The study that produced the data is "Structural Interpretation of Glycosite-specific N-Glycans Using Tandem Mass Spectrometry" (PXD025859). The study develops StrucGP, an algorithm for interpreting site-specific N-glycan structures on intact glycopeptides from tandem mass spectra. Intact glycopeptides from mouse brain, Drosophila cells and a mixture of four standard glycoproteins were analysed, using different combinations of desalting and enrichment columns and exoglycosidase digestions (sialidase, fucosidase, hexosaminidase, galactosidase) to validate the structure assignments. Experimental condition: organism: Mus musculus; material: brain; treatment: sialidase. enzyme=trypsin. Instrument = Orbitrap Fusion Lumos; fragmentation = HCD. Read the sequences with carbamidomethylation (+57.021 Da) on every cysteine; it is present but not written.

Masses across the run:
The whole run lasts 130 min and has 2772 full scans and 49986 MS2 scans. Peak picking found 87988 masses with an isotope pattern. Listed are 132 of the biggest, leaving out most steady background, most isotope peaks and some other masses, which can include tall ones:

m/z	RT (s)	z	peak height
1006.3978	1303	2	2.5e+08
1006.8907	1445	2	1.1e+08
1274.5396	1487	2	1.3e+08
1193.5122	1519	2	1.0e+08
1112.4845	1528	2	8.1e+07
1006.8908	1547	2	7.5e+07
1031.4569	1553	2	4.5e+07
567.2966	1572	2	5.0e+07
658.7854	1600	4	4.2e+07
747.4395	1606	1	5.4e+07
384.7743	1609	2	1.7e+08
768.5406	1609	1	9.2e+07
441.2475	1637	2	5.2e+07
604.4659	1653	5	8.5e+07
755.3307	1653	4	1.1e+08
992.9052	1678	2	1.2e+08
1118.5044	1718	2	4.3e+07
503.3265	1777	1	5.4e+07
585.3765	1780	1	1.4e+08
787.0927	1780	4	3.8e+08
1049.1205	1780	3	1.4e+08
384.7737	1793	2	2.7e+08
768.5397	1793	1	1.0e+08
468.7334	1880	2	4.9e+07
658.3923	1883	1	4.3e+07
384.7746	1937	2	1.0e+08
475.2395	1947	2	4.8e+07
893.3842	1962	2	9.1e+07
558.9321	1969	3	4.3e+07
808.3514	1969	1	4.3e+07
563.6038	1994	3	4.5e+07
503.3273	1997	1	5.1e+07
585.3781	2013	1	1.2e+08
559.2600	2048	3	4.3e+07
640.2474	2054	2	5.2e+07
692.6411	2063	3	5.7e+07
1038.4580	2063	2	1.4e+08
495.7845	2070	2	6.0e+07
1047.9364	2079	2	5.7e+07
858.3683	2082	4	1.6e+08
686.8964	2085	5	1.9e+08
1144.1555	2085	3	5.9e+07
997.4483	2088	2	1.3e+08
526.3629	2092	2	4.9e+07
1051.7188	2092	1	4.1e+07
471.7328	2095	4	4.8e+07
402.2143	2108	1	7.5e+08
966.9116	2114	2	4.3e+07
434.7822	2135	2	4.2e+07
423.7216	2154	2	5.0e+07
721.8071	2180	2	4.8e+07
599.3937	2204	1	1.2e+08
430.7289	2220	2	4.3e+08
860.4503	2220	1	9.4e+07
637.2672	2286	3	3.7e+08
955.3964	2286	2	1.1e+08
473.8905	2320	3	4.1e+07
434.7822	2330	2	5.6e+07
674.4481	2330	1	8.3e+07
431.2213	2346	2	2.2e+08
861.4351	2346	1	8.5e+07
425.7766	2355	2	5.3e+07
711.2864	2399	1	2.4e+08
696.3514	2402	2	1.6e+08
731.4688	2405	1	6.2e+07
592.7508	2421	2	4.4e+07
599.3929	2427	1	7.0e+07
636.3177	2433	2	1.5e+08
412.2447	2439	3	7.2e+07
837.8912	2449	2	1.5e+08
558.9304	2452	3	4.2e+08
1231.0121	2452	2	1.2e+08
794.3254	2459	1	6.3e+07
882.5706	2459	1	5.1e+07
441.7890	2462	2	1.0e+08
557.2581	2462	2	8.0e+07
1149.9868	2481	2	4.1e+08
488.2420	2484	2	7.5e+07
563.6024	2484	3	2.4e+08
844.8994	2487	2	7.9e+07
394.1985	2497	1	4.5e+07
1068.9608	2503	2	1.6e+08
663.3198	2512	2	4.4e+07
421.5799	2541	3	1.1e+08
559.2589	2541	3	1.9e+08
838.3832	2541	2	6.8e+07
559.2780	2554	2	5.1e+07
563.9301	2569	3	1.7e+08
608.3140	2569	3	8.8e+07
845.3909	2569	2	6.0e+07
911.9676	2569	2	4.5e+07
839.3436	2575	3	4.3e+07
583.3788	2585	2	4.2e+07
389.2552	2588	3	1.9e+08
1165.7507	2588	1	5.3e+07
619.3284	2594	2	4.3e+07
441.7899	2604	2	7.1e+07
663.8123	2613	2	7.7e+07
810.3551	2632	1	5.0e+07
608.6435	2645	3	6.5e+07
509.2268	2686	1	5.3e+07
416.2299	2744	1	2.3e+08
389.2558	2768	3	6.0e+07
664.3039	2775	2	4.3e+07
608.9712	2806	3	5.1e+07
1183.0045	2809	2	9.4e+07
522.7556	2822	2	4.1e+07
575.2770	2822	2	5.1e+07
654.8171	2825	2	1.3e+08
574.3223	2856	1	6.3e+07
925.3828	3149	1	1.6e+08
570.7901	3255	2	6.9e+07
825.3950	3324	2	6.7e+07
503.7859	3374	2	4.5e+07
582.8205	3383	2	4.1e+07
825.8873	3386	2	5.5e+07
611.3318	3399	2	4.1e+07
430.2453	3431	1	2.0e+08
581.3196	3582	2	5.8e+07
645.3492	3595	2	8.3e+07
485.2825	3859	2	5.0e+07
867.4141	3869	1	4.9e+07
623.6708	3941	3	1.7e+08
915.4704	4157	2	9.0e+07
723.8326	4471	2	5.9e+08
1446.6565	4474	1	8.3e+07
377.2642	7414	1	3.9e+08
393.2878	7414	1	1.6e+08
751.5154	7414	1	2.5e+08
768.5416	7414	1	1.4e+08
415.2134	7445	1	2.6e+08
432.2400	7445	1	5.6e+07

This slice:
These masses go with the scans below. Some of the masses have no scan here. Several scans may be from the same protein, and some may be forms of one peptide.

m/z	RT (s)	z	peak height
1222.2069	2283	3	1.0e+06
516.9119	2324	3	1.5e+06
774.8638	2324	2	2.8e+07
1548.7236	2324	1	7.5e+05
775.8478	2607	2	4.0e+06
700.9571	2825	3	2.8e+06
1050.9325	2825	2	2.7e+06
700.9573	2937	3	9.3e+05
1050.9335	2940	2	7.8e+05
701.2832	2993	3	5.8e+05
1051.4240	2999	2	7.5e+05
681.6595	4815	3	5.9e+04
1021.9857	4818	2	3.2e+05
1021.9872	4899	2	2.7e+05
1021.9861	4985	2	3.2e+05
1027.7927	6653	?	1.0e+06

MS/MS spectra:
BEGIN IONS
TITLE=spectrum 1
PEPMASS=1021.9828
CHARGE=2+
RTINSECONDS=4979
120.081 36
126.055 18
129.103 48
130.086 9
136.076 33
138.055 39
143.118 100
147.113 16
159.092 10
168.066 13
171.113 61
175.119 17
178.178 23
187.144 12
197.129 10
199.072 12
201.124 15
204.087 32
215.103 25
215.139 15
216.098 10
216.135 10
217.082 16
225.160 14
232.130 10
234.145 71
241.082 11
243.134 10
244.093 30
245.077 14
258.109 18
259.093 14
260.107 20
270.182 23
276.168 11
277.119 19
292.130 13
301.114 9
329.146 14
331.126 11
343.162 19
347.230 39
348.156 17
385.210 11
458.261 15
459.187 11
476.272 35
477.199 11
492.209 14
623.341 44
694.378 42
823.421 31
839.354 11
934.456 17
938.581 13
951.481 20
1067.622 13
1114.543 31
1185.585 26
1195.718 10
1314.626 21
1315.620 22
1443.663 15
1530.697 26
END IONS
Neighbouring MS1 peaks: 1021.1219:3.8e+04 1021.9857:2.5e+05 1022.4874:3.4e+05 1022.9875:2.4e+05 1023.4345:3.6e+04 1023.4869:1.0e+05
Annotation:
y1: 147.113
y2: 234.145
y3: 347.230
y4: 476.272
y5: 623.341
y6: 694.378
y7: 823.421
y8: 951.481
y9: 1114.543
y10: 1185.585
y11: 1314.626
y12: 1443.663
y13: 1530.697
b2: 171.113
b3: 270.182
b4: 385.210
y1-H2O: 129.103
y1-NH3: 130.086
y2-H2O: 216.135
y4-H2O: 458.261
y8-NH3: 934.456
a2: 143.118
int SQ[+0.9840]-H2O: 199.072
int IS: 201.124
int VD: 215.103
int EI-CO: 215.139
int QS: 216.098
int SQ[+0.9840]: 217.082
int EI: 243.134
int DQ: 244.093
int QE: 258.109
int Q[+0.9840]Q[+0.9840]: 259.093
int FE: 277.119
int YQ: 292.130
int QEA: 329.146
int DQS: 331.126
int VDQ: 343.162
int EAF: 348.156
int EAFE: 477.199
int Q[+0.9840]AYQ: 492.209
imm. F: 120.081
imm. Y: 136.076
y11 iso1: 1315.620
Sequences that fit:
1. GIVDQSQ[+0.9840]Q[+0.9840]AYQEAFEISK | 0.99
Source protein: 14-3-3 protein zeta/delta (Ywhaz, P63101)

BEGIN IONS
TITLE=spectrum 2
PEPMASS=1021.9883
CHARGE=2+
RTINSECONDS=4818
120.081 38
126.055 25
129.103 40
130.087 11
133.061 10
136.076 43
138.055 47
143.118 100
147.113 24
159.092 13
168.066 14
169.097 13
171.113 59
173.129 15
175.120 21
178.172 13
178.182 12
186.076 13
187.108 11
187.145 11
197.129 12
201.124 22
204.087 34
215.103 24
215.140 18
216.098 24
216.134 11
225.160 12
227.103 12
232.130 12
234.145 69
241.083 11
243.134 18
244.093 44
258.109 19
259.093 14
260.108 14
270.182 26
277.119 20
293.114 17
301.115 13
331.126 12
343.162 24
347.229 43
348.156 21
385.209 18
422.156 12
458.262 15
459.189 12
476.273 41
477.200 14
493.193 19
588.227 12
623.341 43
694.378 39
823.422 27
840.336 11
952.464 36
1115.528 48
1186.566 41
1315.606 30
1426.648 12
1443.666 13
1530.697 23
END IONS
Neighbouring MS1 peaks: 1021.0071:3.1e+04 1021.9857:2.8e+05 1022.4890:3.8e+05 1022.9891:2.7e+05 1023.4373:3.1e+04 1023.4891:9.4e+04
Same precursor as scan 1, but 3 min earlier. A modification may sit on another residue here, which would move the fragments between the two sites. The peaks in common include that scan's y2, y3, y4, y5, y6, y7, y12 and y13.
Annotation:
y1: 147.113
y2: 234.145
y3: 347.229
y4: 476.273
y5: 623.341
y6: 694.378
y7: 823.422
y8: 952.464
y9: 1115.528
y10: 1186.566
y11: 1315.606
y12: 1443.666
y13: 1530.697
b2: 171.113
b3: 270.182
b4: 385.209
y1-H2O: 129.103
y1-NH3: 130.087
y2-H2O: 216.134
y4-H2O: 458.262
y12-NH3: 1426.648
a2: 143.118
int IS-CO: 173.129
int VD-CO: 187.108
int IS: 201.124
int VD: 215.103
int EI-CO: 215.140
int QS: 216.098
int Q[+0.9840]E-H2O: 241.083
int EI: 243.134
int DQ: 244.093
int QQ[+0.9840]: 258.109
int Q[+0.9840]E: 259.093
int FE: 277.119
int YQ[+0.9840]: 293.114
int DQS: 331.126
int VDQ: 343.162
int EAF: 348.156
int YQ[+0.9840]E: 422.156
int Q[+0.9840]EAF: 477.200
int Q[+0.9840]AYQ[+0.9840]: 493.193
imm. F: 120.081
imm. Y: 136.076
Sequences that fit:
1. GIVDQSQQ[+0.9840]AYQ[+0.9840]EAFEISK | 0.95
Source protein: 14-3-3 protein zeta/delta (Ywhaz, P63101)

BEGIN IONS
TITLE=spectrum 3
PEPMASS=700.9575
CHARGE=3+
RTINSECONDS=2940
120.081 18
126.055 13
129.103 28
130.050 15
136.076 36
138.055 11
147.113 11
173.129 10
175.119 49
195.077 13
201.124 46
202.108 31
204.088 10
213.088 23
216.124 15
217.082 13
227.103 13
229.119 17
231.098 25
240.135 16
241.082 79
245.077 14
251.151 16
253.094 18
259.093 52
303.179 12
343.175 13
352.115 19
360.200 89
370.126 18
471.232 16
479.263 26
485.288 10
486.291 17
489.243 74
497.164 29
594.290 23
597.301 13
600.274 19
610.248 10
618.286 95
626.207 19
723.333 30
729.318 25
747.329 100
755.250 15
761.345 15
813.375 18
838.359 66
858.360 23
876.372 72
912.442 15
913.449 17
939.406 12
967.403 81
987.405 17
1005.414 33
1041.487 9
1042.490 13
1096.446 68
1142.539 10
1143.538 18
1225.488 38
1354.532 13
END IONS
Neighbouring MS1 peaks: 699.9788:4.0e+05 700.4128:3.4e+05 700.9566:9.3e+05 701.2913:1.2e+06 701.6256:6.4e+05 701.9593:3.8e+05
Annotation:
y1: 175.119
y2: 303.179
y3: 360.200
y4: 489.243
y5: 618.286
y6: 747.329
y7: 876.372
y8: 1005.414
b2: 229.119
b4: 479.263
b4++: 240.135
b5: 594.290
b6: 723.333
b7: 838.359
b8: 967.403
b9: 1096.446
b10: 1225.488
b11: 1354.532
y3-NH3: 343.175
y4-H2O: 471.232
y5-H2O: 600.274
y6-H2O: 729.318
y7-H2O: 858.360
y8-H2O: 987.405
a2: 201.124
a8: 939.406
int DQ[+0.9840]-CO: 217.082
int EE-CO: 231.098
int EE-H2O: 241.082
int DQ[+0.9840]: 245.077
int IH: 251.151
int HD: 253.094
int EE: 259.093
int HDQ[+0.9840]D: 497.164
Sequences that fit:
1. DLIHDQ[+0.9840]DEEEEEEEGQR | 0.99
Source protein: NSFL1 cofactor p47 (Nsfl1c, Q9CZ44)

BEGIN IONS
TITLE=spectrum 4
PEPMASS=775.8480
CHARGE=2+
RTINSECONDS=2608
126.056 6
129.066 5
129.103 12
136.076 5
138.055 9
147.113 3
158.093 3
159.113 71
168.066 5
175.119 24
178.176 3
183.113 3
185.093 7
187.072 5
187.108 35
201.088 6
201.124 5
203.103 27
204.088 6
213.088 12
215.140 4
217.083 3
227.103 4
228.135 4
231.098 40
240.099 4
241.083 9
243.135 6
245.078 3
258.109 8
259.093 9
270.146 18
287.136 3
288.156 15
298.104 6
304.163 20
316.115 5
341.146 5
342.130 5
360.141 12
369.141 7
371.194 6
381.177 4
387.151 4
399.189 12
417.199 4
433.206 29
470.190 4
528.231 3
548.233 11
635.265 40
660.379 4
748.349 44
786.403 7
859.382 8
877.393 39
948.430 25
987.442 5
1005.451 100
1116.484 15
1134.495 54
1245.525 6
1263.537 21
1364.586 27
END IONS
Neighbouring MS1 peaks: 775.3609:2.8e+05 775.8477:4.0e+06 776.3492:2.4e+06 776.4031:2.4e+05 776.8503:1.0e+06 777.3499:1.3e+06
Annotation:
y1: 175.119
y2: 304.163
y3: 433.206
y4: 548.233
y5: 635.265
y6: 748.349
y7: 877.393
y8: 948.430
y9: 1005.451
y10: 1134.495
y11: 1263.537
y12: 1364.586
b2: 187.108
b3: 288.156
b4: 417.199
y1-NH3: 158.093
y2-NH3: 287.136
y7-H2O: 859.382
y9-H2O: 987.442
y10-H2O: 1116.484
y11-H2O: 1245.525
b3-H2O: 270.146
b4-H2O: 399.189
b5-H2O: 528.231
a2: 159.113
int GA: 129.066
int VT-H2O: 183.113
int Q[+0.9840]G: 187.072
int AE: 201.088
int VT: 201.124
int TE-CO: 203.103
int TE-H2O: 213.088
int EL-CO: 215.140
int N[+0.9840]E-CO: 217.083
int TE: 231.098
int EQ[+0.9840]-H2O: 241.083
int EL: 243.135
int N[+0.9840]E: 245.078
int Q[+0.9840]GA: 258.109
int EQ[+0.9840]: 259.093
int EQ[+0.9840]G-H2O: 298.104
int EQ[+0.9840]G: 316.115
int TEQ[+0.9840]-H2O: 342.130
int TEQ[+0.9840]: 360.141
int GAEL: 371.194
int EQ[+0.9840]GA: 387.151
Sequences that fit:
1. SVTEQ[+0.9840]GAELSN[+0.9840]EER | 0.99
Source protein: 14-3-3 protein zeta/delta (Ywhaz, P63101)

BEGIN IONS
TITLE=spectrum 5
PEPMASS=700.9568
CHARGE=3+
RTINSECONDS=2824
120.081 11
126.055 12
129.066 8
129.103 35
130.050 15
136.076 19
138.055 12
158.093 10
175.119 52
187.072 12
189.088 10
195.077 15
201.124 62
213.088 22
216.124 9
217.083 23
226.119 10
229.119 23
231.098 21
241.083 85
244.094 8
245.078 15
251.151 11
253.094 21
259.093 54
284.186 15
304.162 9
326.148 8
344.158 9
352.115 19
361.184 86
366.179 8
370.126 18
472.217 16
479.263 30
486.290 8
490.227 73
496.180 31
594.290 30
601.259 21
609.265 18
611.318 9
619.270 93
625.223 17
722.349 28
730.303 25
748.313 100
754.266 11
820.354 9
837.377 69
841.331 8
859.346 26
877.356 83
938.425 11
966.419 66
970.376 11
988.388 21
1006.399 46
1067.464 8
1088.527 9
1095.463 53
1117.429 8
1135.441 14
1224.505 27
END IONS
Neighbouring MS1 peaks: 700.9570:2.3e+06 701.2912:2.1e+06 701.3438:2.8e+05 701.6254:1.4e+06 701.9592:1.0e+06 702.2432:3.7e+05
The same precursor as scan 3, but 2 min earlier. A modification may sit on another residue here, which would move the fragments between the two sites. Shared peaks include that scan's b2, b4, b5 and y1.
Annotation:
y1: 175.119
y2: 304.162
y3: 361.184
y4: 490.227
y5: 619.270
y6: 748.313
y7: 877.356
y8: 1006.399
y9: 1135.441
b2: 229.119
b4: 479.263
b5: 594.290
b6: 722.349
b7: 837.377
b8: 966.419
b9: 1095.463
b10: 1224.505
y1-NH3: 158.093
y3-NH3: 344.158
y4-H2O: 472.217
y5-H2O: 601.259
y6-H2O: 730.303
y7-H2O: 859.346
y8-H2O: 988.388
y9-H2O: 1117.429
b7-NH3: 820.354
a2: 201.124
a8: 938.425
a9: 1067.464
int EG: 187.072
int DE-CO: 217.083
int EE-CO: 231.098
int EE-H2O: 241.083
int DQ: 244.094
int DE: 245.078
int IH: 251.151
int HD: 253.094
int EE: 259.093
int IHD: 366.179
int HDQD: 496.180
Sequences that fit:
1. DLIHDQDEEEEEEEGQ[+0.9840]R | 0.98
Source protein: NSFL1 cofactor p47 (Nsfl1c, Q9CZ44)

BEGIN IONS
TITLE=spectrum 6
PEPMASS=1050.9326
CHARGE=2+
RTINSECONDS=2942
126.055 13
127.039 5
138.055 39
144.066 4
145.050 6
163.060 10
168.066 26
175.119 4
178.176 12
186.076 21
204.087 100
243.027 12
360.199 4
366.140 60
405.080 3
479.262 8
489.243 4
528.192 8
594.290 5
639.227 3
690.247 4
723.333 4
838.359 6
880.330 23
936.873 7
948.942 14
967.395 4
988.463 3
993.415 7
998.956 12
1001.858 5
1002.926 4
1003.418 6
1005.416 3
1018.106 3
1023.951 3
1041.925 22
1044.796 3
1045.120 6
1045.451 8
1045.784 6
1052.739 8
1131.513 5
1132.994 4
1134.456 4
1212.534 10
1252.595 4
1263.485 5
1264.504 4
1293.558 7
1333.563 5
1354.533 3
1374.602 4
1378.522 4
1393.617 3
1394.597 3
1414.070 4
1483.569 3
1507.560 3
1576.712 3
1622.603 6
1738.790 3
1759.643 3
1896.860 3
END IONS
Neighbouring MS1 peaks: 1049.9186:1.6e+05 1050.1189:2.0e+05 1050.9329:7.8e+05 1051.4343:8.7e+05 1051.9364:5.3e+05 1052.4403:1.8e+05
Same neutral mass as scan 3, in a different charge state and at about the same time. Shared peaks include that scan's b6, b7, b8, b11, y1, y3, y4 and y8.
Annotation:
y1: 175.119
y3: 360.199
y4: 489.243
y8: 1005.416
y9: 1134.456
y10: 1263.485
y11: 1378.522
y12: 1507.560
y13: 1622.603
y14: 1759.643
y14++: 880.330
y15++: 936.873
y16++: 993.415
b4: 479.262
b5: 594.290
b6: 723.333
b7: 838.359
b8: 967.395
b11: 1354.533
b12: 1483.569
precursor-H2O++: 1041.925
Sequences that fit:
1. DLIHDQ[+0.9840]DEEEEEEEGQR | 0.99
Source protein: NSFL1 cofactor p47 (Nsfl1c, Q9CZ44)

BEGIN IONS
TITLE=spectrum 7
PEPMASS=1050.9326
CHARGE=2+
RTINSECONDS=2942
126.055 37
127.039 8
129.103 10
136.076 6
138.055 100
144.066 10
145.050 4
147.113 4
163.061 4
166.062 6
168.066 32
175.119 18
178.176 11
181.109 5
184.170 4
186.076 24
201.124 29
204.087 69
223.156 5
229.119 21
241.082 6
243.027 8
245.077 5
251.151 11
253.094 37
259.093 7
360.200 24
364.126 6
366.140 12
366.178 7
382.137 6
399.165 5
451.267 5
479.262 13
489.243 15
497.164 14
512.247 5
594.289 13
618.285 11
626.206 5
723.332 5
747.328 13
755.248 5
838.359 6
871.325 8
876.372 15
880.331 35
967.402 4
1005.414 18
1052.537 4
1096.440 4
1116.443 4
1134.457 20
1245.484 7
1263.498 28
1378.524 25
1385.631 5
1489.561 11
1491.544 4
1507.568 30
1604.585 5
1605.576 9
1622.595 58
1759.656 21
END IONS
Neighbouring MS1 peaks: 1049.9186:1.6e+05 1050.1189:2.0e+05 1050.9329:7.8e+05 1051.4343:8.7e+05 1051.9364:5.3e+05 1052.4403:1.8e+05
The same precursor as scan 6 and at about the same time. The peaks in common include that scan's y8, y9, y10, y11, y12, y13, y14 and y14++.
Annotation:
y1: 175.119
y3: 360.200
y4: 489.243
y5: 618.285
y6: 747.328
y7: 876.372
y8: 1005.414
y9: 1134.457
y10: 1263.498
y11: 1378.524
y12: 1507.568
y13: 1622.595
y14: 1759.656
y14++: 880.331
b2: 229.119
b4: 479.262
b5: 594.289
b6: 723.332
b7: 838.359
b8: 967.402
b9: 1096.440
b14++: 871.325
y9-H2O: 1116.443
y10-H2O: 1245.484
y12-H2O: 1489.561
y13-H2O: 1604.585
y13-NH3: 1605.576
a2: 201.124
a4: 451.267
int IH-CO: 223.156
int EE-H2O: 241.082
int DQ[+0.9840]: 245.077
int IH: 251.151
int HD: 253.094
int EE: 259.093
int IHD: 366.178
int HDQ[+0.9840]: 382.137
int HDQ[+0.9840]D: 497.164
Sequences that fit:
1. DLIHDQ[+0.9840]DEEEEEEEGQR | 0.99
Source protein: NSFL1 cofactor p47 (Nsfl1c, Q9CZ44)

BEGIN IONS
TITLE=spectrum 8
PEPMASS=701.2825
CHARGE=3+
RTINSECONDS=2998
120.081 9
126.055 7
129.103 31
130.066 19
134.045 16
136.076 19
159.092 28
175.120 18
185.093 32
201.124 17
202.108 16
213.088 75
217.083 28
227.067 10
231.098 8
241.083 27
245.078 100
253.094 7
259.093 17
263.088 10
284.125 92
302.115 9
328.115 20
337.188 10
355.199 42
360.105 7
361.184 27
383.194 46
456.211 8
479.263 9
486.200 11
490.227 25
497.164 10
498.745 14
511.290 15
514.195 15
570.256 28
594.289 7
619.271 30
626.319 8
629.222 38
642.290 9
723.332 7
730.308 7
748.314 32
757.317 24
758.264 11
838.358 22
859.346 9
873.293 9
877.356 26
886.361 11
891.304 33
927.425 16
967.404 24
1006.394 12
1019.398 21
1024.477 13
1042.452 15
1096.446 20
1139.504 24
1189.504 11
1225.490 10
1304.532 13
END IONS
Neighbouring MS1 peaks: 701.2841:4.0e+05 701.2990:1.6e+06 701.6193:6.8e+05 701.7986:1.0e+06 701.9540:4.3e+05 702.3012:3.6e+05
Compared with scan 3, the neutral mass is about 0.98 Da heavier. The peaks in common include scan 3's b4, b5, b6, b7, b8, b9, b10 and y1. Shifted by that mass: that scan's y3 to 361.184, y4 to 490.227, y5 to 619.271, y6 to 748.314, y7 to 877.356.
Annotation:
y1: 175.120
y3: 361.184
y4: 490.227
y5: 619.271
y6: 748.314
y7: 877.356
y8: 1006.394
b4: 479.263
b5: 594.289
b6: 723.332
b7: 838.358
b8: 967.404
b9: 1096.446
b10: 1225.490
y6-H2O: 730.308
y7-H2O: 859.346
a2: 201.124
int DQ[+0.9840]D: 360.105
int HDQ[+0.9840]D: 497.164
Sequences that fit:
1. DLIHDQ[+0.9840]DEEEEEEEGQ[+0.9840]R | 0.99
Source protein: NSFL1 cofactor p47 (Nsfl1c, Q9CZ44)

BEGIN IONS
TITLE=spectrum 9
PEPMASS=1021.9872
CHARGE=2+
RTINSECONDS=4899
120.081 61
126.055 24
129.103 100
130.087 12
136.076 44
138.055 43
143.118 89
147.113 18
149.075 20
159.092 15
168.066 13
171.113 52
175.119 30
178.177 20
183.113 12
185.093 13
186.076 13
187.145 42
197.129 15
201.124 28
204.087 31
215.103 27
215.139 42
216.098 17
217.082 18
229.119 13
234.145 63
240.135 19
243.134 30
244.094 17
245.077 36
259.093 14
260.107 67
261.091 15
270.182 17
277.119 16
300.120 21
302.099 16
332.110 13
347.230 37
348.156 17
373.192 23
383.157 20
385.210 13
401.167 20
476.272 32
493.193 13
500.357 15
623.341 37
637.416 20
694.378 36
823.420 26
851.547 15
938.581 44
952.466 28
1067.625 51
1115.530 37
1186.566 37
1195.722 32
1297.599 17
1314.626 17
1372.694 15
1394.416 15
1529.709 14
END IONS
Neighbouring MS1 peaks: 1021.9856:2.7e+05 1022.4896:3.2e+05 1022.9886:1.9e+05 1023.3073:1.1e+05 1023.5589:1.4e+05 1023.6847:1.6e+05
Same precursor as scan 2. A modification may sit on another residue here, which would move the fragments between the two sites. Shared peaks include that scan's y3, y4, y5, y6, y7, y8, y9 and y10.
Annotation:
y1: 147.113
y2: 234.145
y3: 347.230
y4: 476.272
y5: 623.341
y6: 694.378
y7: 823.420
y8: 952.466
y9: 1115.530
y10: 1186.566
y11: 1314.626
y13: 1529.709
b2: 171.113
b3: 270.182
b4: 385.210
y1-H2O: 129.103
y1-NH3: 130.087
y11-NH3: 1297.599
a2: 143.118
int DQ[+0.9840]S: 332.110
int EAF: 348.156
int AYQ[+0.9840]E: 493.193
imm. F: 120.081
imm. Y: 136.076
Sequences that fit:
1. GIVDQ[+0.9840]SQQAYQ[+0.9840]EAFEISK | 0.85
2. GIVDQSQQAYQ[+0.9840]EAFEISK with an M+1 precursor | 0.05
A deamidated peptide is hard to tell from a heavier isotope of the unmodified one.
Source protein: 14-3-3 protein zeta/delta (Ywhaz, P63101)

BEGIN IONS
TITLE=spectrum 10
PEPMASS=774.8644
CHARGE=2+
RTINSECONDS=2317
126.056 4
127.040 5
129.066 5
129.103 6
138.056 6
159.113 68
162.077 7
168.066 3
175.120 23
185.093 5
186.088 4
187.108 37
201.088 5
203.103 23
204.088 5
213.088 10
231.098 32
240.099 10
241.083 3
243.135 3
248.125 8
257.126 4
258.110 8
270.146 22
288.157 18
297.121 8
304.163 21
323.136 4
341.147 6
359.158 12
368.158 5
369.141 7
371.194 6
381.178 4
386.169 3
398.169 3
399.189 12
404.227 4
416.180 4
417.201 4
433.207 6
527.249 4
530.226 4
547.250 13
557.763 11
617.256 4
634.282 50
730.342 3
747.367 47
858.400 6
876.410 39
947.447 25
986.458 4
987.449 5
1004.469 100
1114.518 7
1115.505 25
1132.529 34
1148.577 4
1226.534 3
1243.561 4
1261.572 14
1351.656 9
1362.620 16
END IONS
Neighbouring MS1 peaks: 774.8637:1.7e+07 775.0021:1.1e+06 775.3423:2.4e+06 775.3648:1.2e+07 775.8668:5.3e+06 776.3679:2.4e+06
Compared with scan 4, this peptide measures about 1.97 Da lighter. Recurring here: that scan's b2, b3, b4, y1, y2 and y3. Shifted by that mass: that scan's y10 to 1132.529, y11 to 1261.572, y12 to 1362.620.
Annotation:
y1: 175.120
y2: 304.163
y3: 433.207
y4: 547.250
y5: 634.282
y6: 747.367
y7: 876.410
y8: 947.447
y9: 1004.469
y10: 1132.529
y11: 1261.572
y12: 1362.620
b2: 187.108
b3: 288.157
b4: 417.201
y3-NH3: 416.180
y4-NH3: 530.226
y5-NH3: 617.256
y6-NH3: 730.342
y7-H2O: 858.400
y9-H2O: 986.458
y9-NH3: 987.449
y10-H2O: 1114.518
y10-NH3: 1115.505
y10-H2O++: 557.763
y11-H2O: 1243.561
b3-H2O: 270.146
b4-H2O: 399.189
b5-H2O: 527.249
a2: 159.113
int GA: 129.066
int QG: 186.088
int AE: 201.088
int TE-CO: 203.103
int TE-H2O: 213.088
int TE: 231.098
int EQ-H2O: 240.099
int EL: 243.135
int QGA: 257.126
int EQ: 258.110
int TEQ-H2O: 341.147
int TEQ: 359.158
int GAEL: 371.194
int EQGA: 386.169
Sequences that fit:
1. SVTEQGAELSNEER | 0.99
Source protein: 14-3-3 protein zeta/delta (Ywhaz, P63101)

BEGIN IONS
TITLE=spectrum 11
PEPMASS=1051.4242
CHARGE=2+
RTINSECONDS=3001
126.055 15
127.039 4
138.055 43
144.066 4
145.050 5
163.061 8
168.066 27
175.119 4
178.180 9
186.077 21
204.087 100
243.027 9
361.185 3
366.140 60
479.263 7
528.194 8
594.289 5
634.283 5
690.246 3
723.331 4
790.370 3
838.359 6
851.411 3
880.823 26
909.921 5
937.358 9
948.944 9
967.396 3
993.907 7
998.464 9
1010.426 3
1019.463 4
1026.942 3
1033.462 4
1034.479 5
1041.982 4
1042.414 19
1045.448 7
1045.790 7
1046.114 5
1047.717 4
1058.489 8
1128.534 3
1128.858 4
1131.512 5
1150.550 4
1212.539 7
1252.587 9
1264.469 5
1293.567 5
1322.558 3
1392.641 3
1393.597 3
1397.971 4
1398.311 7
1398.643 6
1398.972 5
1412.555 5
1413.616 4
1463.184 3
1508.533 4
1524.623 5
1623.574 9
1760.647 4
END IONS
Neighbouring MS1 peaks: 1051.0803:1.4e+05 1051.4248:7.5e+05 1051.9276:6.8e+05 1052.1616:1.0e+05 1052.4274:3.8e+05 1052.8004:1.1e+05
Same neutral mass as scan 8, at another charge and at about the same time. The peaks in common include scan 8's b4, b5, b6, b7, b8, y1 and y3.
Annotation:
y1: 175.119
y3: 361.185
y10: 1264.469
y11++: 690.246
y12: 1508.533
y13: 1623.574
y14: 1760.647
y14++: 880.823
y15++: 937.358
y16++: 993.907
b4: 479.263
b5: 594.289
b6: 723.331
b7: 838.359
b8: 967.396
precursor-H2O++: 1042.414
Sequences that fit:
1. DLIHDQ[+0.9840]DEEEEEEEGQ[+0.9840]R | 0.99
Source protein: NSFL1 cofactor p47 (Nsfl1c, Q9CZ44)

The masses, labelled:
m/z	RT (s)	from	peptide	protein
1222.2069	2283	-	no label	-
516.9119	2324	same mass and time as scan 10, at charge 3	SVTEQGAELSNEER	Ywhaz
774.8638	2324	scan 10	SVTEQGAELSNEER	Ywhaz
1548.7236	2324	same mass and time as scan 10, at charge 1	SVTEQGAELSNEER	Ywhaz
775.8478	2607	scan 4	SVTEQ[+0.9840]GAELSN[+0.9840]EER	Ywhaz
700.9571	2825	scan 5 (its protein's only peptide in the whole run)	DLIHDQDEEEEEEEGQ[+0.9840]R	Nsfl1c (rests on one peptide)
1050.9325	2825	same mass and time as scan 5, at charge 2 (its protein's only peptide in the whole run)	DLIHDQDEEEEEEEGQ[+0.9840]R	Nsfl1c (rests on one peptide)
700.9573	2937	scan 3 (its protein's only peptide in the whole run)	DLIHDQ[+0.9840]DEEEEEEEGQR	Nsfl1c (rests on one peptide)
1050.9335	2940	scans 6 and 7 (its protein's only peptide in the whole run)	DLIHDQ[+0.9840]DEEEEEEEGQR	Nsfl1c (rests on one peptide)
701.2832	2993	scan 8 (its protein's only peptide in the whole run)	DLIHDQ[+0.9840]DEEEEEEEGQ[+0.9840]R	Nsfl1c (rests on one peptide)
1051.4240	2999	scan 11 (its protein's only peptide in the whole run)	DLIHDQ[+0.9840]DEEEEEEEGQ[+0.9840]R	Nsfl1c (rests on one peptide)
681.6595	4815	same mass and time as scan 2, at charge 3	GIVDQSQQ[+0.9840]AYQ[+0.9840]EAFEISK	Ywhaz
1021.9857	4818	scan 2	GIVDQSQQ[+0.9840]AYQ[+0.9840]EAFEISK	Ywhaz
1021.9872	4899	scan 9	GIVDQ[+0.9840]SQQAYQ[+0.9840]EAFEISK	Ywhaz
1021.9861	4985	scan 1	GIVDQSQ[+0.9840]Q[+0.9840]AYQEAFEISK	Ywhaz
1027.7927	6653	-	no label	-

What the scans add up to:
- Scans 1, 2, 4, 9 and 10: 2 peptides of 14-3-3 protein zeta/delta (Ywhaz, P63101). These scans cover residues 28-41 and 140-157 of its 245 residues.